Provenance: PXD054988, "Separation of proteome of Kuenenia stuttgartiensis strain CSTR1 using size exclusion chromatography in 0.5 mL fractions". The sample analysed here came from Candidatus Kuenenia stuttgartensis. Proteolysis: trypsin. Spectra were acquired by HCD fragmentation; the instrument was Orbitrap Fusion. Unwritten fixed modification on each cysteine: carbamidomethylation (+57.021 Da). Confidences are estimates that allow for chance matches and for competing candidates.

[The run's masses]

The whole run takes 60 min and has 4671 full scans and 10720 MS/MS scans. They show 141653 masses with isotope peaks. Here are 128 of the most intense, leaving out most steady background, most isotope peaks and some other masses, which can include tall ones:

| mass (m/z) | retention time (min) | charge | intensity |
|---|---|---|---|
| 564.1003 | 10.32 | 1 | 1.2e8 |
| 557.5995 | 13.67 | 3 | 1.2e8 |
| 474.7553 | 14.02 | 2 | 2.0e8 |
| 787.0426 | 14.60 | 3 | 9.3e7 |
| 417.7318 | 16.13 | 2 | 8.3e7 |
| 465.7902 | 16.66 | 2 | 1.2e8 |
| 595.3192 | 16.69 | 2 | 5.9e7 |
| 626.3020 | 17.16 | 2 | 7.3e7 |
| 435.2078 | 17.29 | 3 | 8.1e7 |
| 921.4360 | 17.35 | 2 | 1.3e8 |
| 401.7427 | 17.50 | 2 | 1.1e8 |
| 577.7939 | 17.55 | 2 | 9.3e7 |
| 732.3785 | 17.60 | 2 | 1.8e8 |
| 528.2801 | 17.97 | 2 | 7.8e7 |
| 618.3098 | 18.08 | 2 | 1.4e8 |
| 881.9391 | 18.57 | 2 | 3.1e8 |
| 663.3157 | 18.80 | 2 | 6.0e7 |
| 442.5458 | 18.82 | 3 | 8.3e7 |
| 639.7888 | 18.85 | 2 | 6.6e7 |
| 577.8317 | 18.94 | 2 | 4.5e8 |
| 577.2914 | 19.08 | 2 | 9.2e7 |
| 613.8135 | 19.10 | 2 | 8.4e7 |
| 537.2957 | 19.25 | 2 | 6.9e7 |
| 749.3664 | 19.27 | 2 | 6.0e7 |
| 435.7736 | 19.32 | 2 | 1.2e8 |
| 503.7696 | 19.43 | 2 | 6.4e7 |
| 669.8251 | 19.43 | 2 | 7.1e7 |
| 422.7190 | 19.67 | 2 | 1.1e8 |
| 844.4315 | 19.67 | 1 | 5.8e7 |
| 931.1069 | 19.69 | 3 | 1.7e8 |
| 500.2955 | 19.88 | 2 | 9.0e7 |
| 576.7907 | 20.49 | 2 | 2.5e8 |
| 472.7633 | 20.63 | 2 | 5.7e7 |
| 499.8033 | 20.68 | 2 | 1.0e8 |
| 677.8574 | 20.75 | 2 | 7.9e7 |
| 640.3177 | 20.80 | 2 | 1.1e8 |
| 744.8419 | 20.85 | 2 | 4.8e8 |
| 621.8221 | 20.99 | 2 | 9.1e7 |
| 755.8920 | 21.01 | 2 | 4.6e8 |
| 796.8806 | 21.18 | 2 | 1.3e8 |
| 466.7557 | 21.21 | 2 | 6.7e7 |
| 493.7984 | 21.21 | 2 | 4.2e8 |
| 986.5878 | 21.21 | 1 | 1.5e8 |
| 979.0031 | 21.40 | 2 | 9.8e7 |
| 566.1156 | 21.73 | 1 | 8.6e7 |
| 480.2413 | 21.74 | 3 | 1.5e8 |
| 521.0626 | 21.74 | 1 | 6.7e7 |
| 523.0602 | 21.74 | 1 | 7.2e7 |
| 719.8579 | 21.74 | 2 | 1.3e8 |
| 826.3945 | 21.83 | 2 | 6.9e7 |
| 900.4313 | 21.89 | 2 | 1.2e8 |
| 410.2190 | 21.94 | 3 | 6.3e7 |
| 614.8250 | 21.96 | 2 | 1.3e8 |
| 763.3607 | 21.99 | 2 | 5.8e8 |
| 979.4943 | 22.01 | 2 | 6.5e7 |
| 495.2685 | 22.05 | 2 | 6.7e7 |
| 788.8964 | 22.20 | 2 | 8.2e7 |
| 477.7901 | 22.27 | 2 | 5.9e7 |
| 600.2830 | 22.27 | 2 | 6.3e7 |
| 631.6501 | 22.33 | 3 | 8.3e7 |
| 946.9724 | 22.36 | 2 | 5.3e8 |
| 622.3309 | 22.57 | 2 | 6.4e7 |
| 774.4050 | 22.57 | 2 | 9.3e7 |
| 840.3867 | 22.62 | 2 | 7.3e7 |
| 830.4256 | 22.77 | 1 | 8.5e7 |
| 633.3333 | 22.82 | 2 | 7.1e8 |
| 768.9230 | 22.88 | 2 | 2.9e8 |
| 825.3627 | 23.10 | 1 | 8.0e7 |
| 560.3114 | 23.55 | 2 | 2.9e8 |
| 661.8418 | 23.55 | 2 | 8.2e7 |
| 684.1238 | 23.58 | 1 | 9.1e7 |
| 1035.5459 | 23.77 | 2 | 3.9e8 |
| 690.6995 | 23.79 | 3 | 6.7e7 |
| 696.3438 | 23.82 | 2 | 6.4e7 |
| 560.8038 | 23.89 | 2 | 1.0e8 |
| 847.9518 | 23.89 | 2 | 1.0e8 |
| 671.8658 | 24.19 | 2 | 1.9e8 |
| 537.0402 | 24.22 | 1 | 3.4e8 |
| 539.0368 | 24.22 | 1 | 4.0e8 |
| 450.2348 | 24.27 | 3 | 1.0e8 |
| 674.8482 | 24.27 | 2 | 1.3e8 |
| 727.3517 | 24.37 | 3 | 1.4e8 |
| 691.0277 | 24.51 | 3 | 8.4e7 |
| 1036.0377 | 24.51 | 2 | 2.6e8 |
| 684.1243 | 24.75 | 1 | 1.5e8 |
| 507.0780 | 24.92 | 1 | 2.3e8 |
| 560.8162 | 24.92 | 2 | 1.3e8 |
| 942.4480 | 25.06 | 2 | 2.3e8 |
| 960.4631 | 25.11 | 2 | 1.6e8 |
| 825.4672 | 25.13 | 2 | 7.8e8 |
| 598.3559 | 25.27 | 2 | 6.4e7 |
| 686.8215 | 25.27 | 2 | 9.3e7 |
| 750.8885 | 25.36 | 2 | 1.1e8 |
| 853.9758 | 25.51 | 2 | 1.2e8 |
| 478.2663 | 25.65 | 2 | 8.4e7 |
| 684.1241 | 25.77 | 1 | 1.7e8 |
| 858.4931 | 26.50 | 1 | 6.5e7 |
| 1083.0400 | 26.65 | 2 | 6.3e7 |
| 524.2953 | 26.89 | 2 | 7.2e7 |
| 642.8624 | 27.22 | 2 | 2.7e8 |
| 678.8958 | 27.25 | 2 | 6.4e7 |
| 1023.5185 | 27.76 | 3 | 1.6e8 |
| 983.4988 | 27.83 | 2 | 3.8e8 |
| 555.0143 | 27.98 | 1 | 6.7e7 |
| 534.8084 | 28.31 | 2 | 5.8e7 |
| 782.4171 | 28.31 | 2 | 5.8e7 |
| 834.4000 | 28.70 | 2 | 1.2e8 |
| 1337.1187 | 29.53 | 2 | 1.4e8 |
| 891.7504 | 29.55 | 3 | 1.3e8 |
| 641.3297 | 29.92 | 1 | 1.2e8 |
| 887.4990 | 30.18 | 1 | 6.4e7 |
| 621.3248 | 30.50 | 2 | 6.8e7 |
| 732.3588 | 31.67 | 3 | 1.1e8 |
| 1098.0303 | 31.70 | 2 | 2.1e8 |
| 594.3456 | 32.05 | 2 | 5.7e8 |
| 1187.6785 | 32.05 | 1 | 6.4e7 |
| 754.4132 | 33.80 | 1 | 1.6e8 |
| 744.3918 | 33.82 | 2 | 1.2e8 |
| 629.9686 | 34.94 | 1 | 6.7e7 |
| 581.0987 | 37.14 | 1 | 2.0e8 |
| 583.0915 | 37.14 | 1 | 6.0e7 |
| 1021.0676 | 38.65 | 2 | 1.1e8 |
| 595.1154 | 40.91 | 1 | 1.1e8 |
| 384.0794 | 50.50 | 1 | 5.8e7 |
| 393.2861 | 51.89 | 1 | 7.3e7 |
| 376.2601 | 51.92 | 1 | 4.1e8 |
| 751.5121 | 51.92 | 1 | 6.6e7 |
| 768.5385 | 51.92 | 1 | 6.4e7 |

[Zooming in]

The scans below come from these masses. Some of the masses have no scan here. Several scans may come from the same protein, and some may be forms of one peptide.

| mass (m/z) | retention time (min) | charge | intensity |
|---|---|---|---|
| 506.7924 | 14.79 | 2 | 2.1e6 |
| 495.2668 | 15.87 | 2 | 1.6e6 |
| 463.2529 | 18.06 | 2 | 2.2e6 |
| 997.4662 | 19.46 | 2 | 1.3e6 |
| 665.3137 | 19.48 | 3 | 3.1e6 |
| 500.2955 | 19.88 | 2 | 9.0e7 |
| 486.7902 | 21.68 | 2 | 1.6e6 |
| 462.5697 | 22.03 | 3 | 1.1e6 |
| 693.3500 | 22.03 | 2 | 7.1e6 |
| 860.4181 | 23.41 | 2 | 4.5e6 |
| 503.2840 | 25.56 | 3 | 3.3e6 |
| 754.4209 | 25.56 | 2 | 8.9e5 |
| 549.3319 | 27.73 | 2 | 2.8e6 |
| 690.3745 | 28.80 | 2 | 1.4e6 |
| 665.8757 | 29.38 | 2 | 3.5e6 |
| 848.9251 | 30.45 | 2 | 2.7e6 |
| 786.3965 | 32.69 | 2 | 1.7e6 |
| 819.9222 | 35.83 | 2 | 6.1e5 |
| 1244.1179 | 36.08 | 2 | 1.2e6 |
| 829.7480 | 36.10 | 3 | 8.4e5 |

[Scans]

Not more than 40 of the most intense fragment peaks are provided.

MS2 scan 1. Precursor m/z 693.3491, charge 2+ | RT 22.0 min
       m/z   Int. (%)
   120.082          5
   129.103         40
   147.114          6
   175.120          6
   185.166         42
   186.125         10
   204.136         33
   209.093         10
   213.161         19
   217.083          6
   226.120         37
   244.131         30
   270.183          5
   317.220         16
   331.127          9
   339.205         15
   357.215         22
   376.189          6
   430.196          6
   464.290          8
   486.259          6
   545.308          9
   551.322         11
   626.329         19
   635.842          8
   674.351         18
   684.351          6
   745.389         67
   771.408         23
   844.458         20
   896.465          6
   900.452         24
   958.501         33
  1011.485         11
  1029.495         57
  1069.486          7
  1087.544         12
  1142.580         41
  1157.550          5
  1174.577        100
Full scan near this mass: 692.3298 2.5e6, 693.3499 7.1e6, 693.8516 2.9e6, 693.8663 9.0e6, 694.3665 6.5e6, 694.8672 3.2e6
Best match: DKIEEGYSFIGK
Certainty: 0.99
From: Putative Na(+)-translocating NADH-quinone reductase subunit F (NqrF, Q1Q254, Kuenenia stuttgartiensis)
Interpreted peaks: 120.08 imm. F, 129.10 y1-H2O, 147.11 y1, 186.13 y2-H2O, 204.14 y2, 226.12 b2-H2O, 244.13 b2, 317.22 y3, 339.21 b3-H2O, 357.22 b3, 464.29 y4, 486.26 b4, 551.32 y5, 635.84 y11²⁺, 684.35 parent-H2O²⁺, 771.41 y7, 900.45 y8, 1011.49 y9-H2O, 1029.50 y9, 1069.49 b9, 1142.58 y10

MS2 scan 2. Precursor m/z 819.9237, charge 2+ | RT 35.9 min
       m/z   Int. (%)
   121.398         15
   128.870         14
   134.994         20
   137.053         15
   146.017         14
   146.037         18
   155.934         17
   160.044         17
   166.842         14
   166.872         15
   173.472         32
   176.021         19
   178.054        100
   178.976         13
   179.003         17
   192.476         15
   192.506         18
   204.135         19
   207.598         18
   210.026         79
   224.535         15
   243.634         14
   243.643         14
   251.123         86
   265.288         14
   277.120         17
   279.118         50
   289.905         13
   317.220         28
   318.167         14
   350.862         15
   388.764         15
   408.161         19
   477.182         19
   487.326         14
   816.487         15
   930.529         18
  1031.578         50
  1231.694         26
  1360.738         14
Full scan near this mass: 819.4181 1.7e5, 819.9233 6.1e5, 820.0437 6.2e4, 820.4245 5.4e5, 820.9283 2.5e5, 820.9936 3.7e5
Best match: MFESITNSLEAVLGK
Certainty: 0.99
From: Signal recognition particle protein (Ffh, Q1Q248, Kuenenia stuttgartiensis)
Interpreted peaks: 204.14 y2, 251.12 a2, 279.12 b2, 317.22 y3, 408.16 b3, 477.18 b4-H2O, 487.33 y5, 816.49 y8, 930.53 y9, 1031.58 y10, 1231.69 y12, 1360.74 y13

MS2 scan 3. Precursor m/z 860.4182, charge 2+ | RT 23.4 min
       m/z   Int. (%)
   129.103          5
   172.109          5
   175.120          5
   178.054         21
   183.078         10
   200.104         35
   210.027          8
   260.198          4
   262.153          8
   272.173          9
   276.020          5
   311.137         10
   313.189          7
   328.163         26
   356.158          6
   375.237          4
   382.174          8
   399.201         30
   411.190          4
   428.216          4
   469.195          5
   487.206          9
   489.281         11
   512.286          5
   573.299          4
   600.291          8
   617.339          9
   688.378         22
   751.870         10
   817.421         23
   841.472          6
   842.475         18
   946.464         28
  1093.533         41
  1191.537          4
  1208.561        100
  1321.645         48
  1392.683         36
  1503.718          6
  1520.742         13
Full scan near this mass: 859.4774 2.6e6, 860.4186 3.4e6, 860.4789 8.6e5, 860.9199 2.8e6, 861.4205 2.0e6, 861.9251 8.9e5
Best match: AQQAIDFEEAQNLSR
Certainty: 0.99
From: Signal recognition particle protein (Ffh, Q1Q248, Kuenenia stuttgartiensis)
Interpreted peaks: 172.11 a2, 175.12 y1, 183.08 b2-NH3, 200.10 b2, 262.15 y2, 311.14 b3-NH3, 313.19 int. QAI, 328.16 b3, 375.24 y3, 382.17 b4-NH3, 399.20 b4, 428.22 int. QAID, 489.28 y4, 512.29 b5, 617.34 y5, 688.38 y6, 751.87 y13-H2O²⁺, 817.42 y7, 946.46 y8, 1093.53 y9, 1191.54 y10-NH3, 1208.56 y10, 1321.65 y11, 1392.68 y12, 1503.72 y13-NH3, 1520.74 y13

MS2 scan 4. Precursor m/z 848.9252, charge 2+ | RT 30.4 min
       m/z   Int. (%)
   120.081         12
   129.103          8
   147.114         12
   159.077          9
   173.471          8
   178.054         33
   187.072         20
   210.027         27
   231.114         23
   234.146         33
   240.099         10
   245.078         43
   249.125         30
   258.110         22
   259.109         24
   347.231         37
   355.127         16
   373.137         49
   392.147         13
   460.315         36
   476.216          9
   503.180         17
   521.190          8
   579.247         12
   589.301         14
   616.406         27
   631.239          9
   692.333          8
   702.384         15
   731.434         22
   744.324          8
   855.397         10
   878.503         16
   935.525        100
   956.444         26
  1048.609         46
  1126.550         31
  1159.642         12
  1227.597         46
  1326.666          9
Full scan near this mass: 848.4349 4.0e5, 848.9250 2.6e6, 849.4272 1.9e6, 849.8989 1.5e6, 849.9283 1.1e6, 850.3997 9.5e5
Best match: EFDEQLGFDGVILSK
Certainty: 0.99
From: Signal recognition particle protein (Ffh, Q1Q248, Kuenenia stuttgartiensis)
Interpreted peaks: 120.08 imm. F, 129.10 y1-H2O, 147.11 y1, 234.15 y2, 245.08 int. DE, 249.13 a2, 259.11 b2-H2O, 347.23 y3, 392.15 b3, 460.32 y4, 503.18 b4-H2O, 521.19 b4, 616.41 y6, 631.24 b5-H2O, 731.43 y7, 744.32 b6-H2O, 878.50 y8, 935.53 y9, 1048.61 y10, 1159.64 y11-NH3
Another precursor seems to contribute: DAADVTGITYIMDADK (2+), giving 187.07 b2, 258.11 b3, 373.14 b4, 579.25 y5, 692.33 y6, 855.40 y7, 956.44 y8, 1126.55 y10, 1227.60 y11, 1326.67 y12

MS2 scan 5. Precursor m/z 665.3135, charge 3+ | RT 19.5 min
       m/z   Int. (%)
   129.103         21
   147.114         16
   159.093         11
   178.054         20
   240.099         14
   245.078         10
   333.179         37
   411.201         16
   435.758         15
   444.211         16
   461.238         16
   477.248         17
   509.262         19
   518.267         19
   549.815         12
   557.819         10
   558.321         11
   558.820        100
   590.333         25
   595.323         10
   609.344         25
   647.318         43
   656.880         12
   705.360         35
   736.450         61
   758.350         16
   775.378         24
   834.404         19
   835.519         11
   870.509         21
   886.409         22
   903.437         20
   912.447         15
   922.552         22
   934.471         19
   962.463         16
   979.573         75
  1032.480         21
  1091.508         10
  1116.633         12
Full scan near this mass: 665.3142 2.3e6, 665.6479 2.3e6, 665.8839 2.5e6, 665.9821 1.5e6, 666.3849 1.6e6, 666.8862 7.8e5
Best match: KQGYIDEQEQQWQGEK
Certainty: 0.99
From: Putative Na(+)-translocating NADH-quinone reductase subunit F (NqrF, Q1Q254, Kuenenia stuttgartiensis)
Interpreted peaks: 129.10 y1-H2O, 147.11 y1, 159.09 imm. W, 333.18 y3, 444.21 y4-NH3, 461.24 y4, 477.25 b4, 590.33 b5, 647.32 y5, 705.36 b6, 758.35 y6-NH3, 775.38 y6, 834.40 b7, 886.41 y7-NH3, 903.44 y7, 934.47 a8, 962.46 b8, 1032.48 y8, 1091.51 b9

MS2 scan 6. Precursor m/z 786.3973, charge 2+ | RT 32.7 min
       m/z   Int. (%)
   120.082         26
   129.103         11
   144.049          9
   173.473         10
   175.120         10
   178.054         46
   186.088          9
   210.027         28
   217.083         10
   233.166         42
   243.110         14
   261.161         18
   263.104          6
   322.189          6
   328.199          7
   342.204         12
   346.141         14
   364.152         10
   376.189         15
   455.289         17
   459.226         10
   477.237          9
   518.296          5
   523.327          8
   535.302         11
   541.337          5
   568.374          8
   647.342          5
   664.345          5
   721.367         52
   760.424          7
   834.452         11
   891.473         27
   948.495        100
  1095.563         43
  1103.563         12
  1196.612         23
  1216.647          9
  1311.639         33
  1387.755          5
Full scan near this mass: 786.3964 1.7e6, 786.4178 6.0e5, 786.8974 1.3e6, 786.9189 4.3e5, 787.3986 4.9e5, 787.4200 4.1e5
Best match: LFDTFGGIGENVFR
Certainty: 0.99
From: Small heat shock protein-like protein (hsp, Q1PXG9, Kuenenia stuttgartiensis)
Interpreted peaks: 120.08 imm. F, 175.12 y1, 217.08 int. DT, 233.17 a2, 261.16 b2, 263.10 int. FD, 322.19 y2, 346.14 int. FDT-H2O, 364.15 int. FDT, 376.19 b3, 459.23 b4-H2O, 477.24 b4, 535.30 y4, 664.35 y5, 721.37 y6, 834.45 y7, 891.47 y8, 948.50 y9, 1095.56 y10, 1196.61 y11, 1311.64 y12

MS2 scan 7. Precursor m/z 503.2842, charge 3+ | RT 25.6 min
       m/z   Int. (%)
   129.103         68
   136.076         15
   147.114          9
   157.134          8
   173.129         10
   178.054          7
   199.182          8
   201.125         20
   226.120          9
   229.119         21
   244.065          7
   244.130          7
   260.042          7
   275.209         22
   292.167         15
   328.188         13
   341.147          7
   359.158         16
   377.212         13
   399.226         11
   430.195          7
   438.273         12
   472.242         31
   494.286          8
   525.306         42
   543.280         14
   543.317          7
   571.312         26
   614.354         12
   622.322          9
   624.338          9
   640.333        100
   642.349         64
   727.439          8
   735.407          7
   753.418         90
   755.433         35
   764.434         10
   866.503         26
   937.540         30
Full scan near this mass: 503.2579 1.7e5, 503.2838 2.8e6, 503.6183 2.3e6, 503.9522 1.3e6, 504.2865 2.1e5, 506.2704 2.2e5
Best match: DKDLVALLDSYKK
Certainty: 0.99
From: Putative Na(+)-translocating NADH-quinone reductase subunit F (NqrF, Q1Q254, Kuenenia stuttgartiensis)
Interpreted peaks: 129.10 y1-H2O, 136.08 imm. Y, 147.11 y1, 201.13 int. DL-CO, 226.12 b2-H2O, 229.12 int. DL, 244.13 b2, 275.21 y2, 292.17 int. YK, 328.19 int. DLV, 341.15 b3-H2O, 359.16 b3, 377.21 y6²⁺, 399.23 int. DLVA, 438.27 y3, 472.24 b4, 525.31 y4, 543.32 a5, 571.31 b5, 614.35 a6, 622.32 y5-H2O, 624.34 b6-H2O, 640.33 y5, 642.35 b6, 727.44 a7, 735.41 y6-H2O, 753.42 y6, 755.43 b7, 866.50 y7, 937.54 y8

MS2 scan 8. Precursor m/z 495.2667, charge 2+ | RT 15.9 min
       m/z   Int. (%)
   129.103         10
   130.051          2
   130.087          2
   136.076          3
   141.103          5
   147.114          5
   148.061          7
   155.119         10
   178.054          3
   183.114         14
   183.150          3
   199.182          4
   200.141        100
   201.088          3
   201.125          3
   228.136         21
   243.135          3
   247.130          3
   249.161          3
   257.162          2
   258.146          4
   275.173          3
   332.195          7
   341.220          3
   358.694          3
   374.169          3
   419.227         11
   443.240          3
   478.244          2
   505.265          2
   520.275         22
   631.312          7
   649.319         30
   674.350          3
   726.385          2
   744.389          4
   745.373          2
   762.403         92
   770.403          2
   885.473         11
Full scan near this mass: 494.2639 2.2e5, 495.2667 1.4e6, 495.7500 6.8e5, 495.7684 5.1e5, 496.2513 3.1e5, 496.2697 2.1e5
Best match: NILETSGQK
Certainty: 0.99
From: Putative Na(+)-translocating NADH-quinone reductase subunit F (NqrF, Q1Q254, Kuenenia stuttgartiensis)
Interpreted peaks: 129.10 y1-H2O, 130.09 y1-NH3, 147.11 y1, 200.14 a2, 228.14 b2, 243.14 int. LE, 257.16 y2-H2O, 258.15 y2-NH3, 275.17 y2, 332.20 y3, 341.22 b3, 374.17 int. TSGQ, 419.23 y4, 520.28 y5, 631.31 y6-H2O, 649.32 y6, 744.39 y7-H2O, 745.37 y7-NH3, 762.40 y7

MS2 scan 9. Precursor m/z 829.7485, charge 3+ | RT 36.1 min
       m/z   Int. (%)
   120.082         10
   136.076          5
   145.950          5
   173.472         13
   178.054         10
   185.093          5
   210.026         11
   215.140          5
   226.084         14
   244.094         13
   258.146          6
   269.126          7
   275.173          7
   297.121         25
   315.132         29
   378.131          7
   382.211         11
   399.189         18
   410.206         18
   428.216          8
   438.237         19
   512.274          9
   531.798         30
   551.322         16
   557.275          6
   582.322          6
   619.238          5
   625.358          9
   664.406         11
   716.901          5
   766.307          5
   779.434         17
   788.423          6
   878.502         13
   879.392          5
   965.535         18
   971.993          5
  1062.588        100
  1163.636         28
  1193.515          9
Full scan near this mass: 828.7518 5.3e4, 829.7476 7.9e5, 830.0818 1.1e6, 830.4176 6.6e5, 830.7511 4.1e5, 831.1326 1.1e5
Best match: ENALFDDFTGTLTPSVDILYQK
Certainty: 0.99
From: Putative Na(+)-translocating NADH-quinone reductase subunit F (NqrF, Q1Q254, Kuenenia stuttgartiensis)
Interpreted peaks: 120.08 imm. F, 136.08 imm. Y, 185.09 int. PS, 215.14 int. TL, 226.08 b2-H2O, 244.09 b2, 258.15 y2-NH3, 275.17 y2, 297.12 b3-H2O, 315.13 b3, 378.13 int. FDD, 399.19 int. PSVD, 410.21 b4-H2O, 428.22 b4, 438.24 y3, 512.27 int. PSVDI, 531.80 y9²⁺, 551.32 y4, 557.28 b5-H2O, 582.32 y10²⁺, 625.36 int. PSVDIL, 664.41 y5, 779.43 y6, 878.50 y7, 965.54 y8, 1062.59 y9, 1163.64 y10, 1193.52 b11-H2O

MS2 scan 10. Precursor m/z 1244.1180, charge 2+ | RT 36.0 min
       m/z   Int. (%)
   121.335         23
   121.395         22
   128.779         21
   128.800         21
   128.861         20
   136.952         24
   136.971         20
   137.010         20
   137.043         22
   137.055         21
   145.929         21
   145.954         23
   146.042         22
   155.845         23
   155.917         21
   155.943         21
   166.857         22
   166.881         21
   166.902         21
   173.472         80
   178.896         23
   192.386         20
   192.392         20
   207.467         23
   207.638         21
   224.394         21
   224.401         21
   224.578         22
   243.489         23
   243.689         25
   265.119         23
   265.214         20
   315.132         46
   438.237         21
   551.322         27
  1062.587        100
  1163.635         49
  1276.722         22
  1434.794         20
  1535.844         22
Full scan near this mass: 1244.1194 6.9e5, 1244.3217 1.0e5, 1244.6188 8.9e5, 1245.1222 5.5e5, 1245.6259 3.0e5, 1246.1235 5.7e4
Same neutral mass as scan 9, at another charge and at about the same time. Shared peaks include that scan's b3, y3, y4, y9 and y10.
Best match: ENALFDDFTGTLTPSVDILYQK
Certainty: 0.90
From: Putative Na(+)-translocating NADH-quinone reductase subunit F (NqrF, Q1Q254, Kuenenia stuttgartiensis)
Interpreted peaks: 315.13 b3, 438.24 y3, 551.32 y4, 1062.59 y9, 1163.64 y10, 1276.72 y11, 1434.79 y13, 1535.84 y14

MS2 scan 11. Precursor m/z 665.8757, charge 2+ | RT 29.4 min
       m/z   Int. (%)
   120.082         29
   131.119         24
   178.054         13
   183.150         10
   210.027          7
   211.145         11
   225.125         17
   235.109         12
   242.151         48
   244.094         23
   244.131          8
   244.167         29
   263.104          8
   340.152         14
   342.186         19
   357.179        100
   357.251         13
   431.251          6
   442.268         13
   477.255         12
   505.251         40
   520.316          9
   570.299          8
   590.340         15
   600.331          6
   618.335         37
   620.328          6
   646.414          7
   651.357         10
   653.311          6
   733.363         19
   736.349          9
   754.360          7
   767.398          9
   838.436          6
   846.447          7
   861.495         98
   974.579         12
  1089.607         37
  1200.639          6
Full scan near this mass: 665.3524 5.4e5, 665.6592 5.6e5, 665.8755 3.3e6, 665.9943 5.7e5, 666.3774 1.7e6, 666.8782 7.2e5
Best match: LQDIPIMYLPK
Certainty: 0.99
From: Putative Na(+)-translocating NADH-quinone reductase subunit F (NqrF, Q1Q254, Kuenenia stuttgartiensis)
Interpreted peaks: 183.15 int. IP-CO, 211.15 int. IP, 225.13 b2-NH3, 242.15 b2, 244.09 int. QD, 244.17 y2, 340.15 b3-NH3, 342.19 int. PIM, 357.18 b3, 357.25 y3, 431.25 y7²⁺, 505.25 int. PIMY, 520.32 y4, 600.33 y10-H2O²⁺, 618.34 int. PIMYL, 651.36 y5, 861.50 y7, 974.58 y8, 1089.61 y9, 1200.64 y10-NH3

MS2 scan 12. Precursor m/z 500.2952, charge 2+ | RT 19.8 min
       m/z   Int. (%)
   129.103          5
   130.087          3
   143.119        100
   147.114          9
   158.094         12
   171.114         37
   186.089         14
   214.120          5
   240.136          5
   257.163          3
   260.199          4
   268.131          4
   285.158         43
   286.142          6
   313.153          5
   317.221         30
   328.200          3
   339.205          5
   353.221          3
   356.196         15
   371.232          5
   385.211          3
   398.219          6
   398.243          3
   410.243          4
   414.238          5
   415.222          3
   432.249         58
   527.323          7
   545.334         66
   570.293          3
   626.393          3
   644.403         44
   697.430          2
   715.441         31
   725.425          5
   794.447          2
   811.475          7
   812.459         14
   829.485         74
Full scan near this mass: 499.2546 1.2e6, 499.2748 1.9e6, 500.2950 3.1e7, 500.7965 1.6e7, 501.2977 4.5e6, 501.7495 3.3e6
Best match: unassigned

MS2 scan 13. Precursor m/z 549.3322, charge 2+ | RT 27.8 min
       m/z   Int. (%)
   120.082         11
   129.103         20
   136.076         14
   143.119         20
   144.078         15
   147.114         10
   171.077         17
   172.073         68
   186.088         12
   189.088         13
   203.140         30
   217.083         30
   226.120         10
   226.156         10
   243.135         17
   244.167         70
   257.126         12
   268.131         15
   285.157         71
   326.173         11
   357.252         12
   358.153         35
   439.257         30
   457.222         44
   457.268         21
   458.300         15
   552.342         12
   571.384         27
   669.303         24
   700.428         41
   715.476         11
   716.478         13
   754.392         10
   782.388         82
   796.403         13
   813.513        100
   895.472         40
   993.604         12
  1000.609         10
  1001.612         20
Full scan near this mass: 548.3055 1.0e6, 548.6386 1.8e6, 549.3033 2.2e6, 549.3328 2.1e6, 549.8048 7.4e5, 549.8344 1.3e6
Best match: NGILEITLPK
Certainty: 0.99
From: Small heat shock protein-like protein (hsp, Q1PXG9, Kuenenia stuttgartiensis)
Interpreted peaks: 129.10 y1-H2O, 144.08 a2, 147.11 y1, 172.07 b2, 226.16 y2-H2O, 243.14 int. LE, 244.17 y2, 268.13 b3-NH3, 285.16 b3, 357.25 y3, 457.27 int. LEIT, 458.30 y4, 571.38 y5, 700.43 y6, 813.51 y7

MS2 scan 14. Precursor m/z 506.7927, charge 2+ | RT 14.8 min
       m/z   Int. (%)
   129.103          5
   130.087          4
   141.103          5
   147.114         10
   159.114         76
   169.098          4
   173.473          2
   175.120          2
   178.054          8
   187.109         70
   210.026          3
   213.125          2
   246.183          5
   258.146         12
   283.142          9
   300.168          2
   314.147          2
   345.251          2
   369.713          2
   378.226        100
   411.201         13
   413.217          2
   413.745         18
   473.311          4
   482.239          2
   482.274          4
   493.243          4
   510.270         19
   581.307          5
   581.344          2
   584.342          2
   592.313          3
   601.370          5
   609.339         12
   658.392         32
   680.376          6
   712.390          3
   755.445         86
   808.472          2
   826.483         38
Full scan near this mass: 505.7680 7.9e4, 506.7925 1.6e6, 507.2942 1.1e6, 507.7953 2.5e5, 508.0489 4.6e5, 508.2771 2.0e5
Best match: SVAPGQQVVK
Certainty: 0.99
From: Signal recognition particle protein (Ffh, Q1Q248, Kuenenia stuttgartiensis)
Interpreted peaks: 129.10 y1-H2O, 130.09 y1-NH3, 147.11 y1, 159.11 a2, 169.10 b2-H2O, 187.11 b2, 246.18 y2, 258.15 b3, 283.14 int. PGQ, 314.15 int. GQQ, 345.25 y3, 369.71 y7-NH3²⁺, 378.23 y7²⁺, 411.20 int. PGQQ, 413.22 int. GQQV, 413.75 y8²⁺, 473.31 y4, 510.27 int. PGQQV, 584.34 y5-NH3, 601.37 y5, 609.34 int. PGQQVV, 658.39 y6, 755.45 y7, 826.48 y8

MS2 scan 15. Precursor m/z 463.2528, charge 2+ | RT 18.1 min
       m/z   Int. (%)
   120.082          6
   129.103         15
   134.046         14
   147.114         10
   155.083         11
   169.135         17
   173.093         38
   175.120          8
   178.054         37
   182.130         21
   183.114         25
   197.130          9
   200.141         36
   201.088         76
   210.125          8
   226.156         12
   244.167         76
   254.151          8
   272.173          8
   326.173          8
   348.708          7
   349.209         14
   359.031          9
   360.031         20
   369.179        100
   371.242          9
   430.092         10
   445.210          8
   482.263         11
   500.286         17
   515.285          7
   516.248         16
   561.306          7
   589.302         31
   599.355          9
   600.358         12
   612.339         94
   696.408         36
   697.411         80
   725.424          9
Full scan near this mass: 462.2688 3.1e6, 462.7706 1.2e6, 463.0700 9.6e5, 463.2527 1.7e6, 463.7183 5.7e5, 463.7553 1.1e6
Best match: AEIPGVDPK
Certainty: 0.99
From: Small heat shock protein-like protein (hsp, Q1PXG9, Kuenenia stuttgartiensis)
Interpreted peaks: 129.10 y1-H2O, 147.11 y1, 173.09 a2, 201.09 b2, 226.16 y2-H2O, 244.17 y2, 254.15 int. PGV, 369.18 int. PGVD, 515.29 y5, 612.34 y6, 725.42 y7

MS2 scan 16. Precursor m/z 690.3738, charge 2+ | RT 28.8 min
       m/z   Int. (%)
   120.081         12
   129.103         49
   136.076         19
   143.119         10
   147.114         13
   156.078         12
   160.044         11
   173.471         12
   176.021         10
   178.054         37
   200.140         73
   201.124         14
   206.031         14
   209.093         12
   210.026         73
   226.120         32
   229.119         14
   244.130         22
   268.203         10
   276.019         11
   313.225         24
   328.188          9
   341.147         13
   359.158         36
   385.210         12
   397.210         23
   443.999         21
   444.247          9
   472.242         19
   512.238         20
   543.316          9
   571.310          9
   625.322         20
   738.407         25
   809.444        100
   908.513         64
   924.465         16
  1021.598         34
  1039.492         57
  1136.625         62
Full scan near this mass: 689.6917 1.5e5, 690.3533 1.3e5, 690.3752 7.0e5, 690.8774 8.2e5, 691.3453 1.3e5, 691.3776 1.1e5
Relative to scan 7, this peptide measures about 128.10 Da lighter. The peaks in common include that scan's b2, b3, b4, b5 and y1. Shifted by that mass: scan 7's y4 to 397.21 (y3 here), y5 to 512.24 (y4 here), y6 to 625.32 (y5 here), y7 to 738.41 (y6 here), y8 to 809.44 (y7 here).
Best match: DKDLVALLDSYK
Certainty: 0.99
From: Putative Na(+)-translocating NADH-quinone reductase subunit F (NqrF, Q1Q254, Kuenenia stuttgartiensis)
Interpreted peaks: 129.10 y1-H2O, 136.08 imm. Y, 147.11 y1, 201.12 int. DL-CO, 226.12 b2-H2O, 229.12 int. DL, 244.13 b2, 328.19 int. DLV, 341.15 b3-H2O, 359.16 b3, 397.21 y3, 444.25 a4, 472.24 b4, 512.24 y4, 543.32 a5, 571.31 b5, 625.32 y5, 738.41 y6, 809.44 y7, 908.51 y8, 1021.60 y9, 1136.63 y10

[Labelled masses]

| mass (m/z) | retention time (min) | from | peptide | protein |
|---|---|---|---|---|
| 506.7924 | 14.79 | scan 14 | SVAPGQQVVK | Ffh |
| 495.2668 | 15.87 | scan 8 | NILETSGQK | NqrF |
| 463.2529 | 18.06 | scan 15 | AEIPGVDPK | hsp |
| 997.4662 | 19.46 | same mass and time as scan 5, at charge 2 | KQGYIDEQEQQWQGEK | NqrF |
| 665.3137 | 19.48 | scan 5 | KQGYIDEQEQQWQGEK | NqrF |
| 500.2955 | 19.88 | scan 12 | no label | - |
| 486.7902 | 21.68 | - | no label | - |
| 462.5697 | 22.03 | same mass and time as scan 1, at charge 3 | DKIEEGYSFIGK | NqrF |
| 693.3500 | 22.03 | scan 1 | DKIEEGYSFIGK | NqrF |
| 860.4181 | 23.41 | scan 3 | AQQAIDFEEAQNLSR | Ffh |
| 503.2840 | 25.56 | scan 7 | DKDLVALLDSYKK | NqrF |
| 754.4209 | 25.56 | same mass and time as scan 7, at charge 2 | DKDLVALLDSYKK | NqrF |
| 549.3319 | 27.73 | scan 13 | NGILEITLPK | hsp |
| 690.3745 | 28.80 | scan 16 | DKDLVALLDSYK | NqrF |
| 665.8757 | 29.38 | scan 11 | LQDIPIMYLPK | NqrF |
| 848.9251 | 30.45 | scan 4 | EFDEQLGFDGVILSK | Ffh |
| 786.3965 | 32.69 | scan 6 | LFDTFGGIGENVFR | hsp |
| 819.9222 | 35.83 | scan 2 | MFESITNSLEAVLGK | Ffh |
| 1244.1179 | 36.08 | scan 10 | ENALFDDFTGTLTPSVDILYQK | NqrF |
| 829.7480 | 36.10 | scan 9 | ENALFDDFTGTLTPSVDILYQK | NqrF |

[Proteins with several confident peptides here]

- Scans 1, 5, 7, 8, 9, 10, 11 and 16: 7 peptides of Putative Na(+)-translocating NADH-quinone reductase subunit F (NqrF, Q1Q254, Kuenenia stuttgartiensis). These scans cover residues 336-346, 396-411, 455-476, 510-521 and 524-545 of its 545 residues.
- Scans 2, 3, 4 and 14: 4 peptides of Signal recognition particle protein (Ffh, Q1Q248, Kuenenia stuttgartiensis). These scans cover residues 1-15, 67-76, 233-247 and 305-319 of its 450 residues.
- Scans 6, 13 and 15: 3 peptides of Small heat shock protein-like protein (hsp, Q1PXG9, Kuenenia stuttgartiensis). These scans cover residues 24-37, 56-64 and 123-132 of its 146 residues.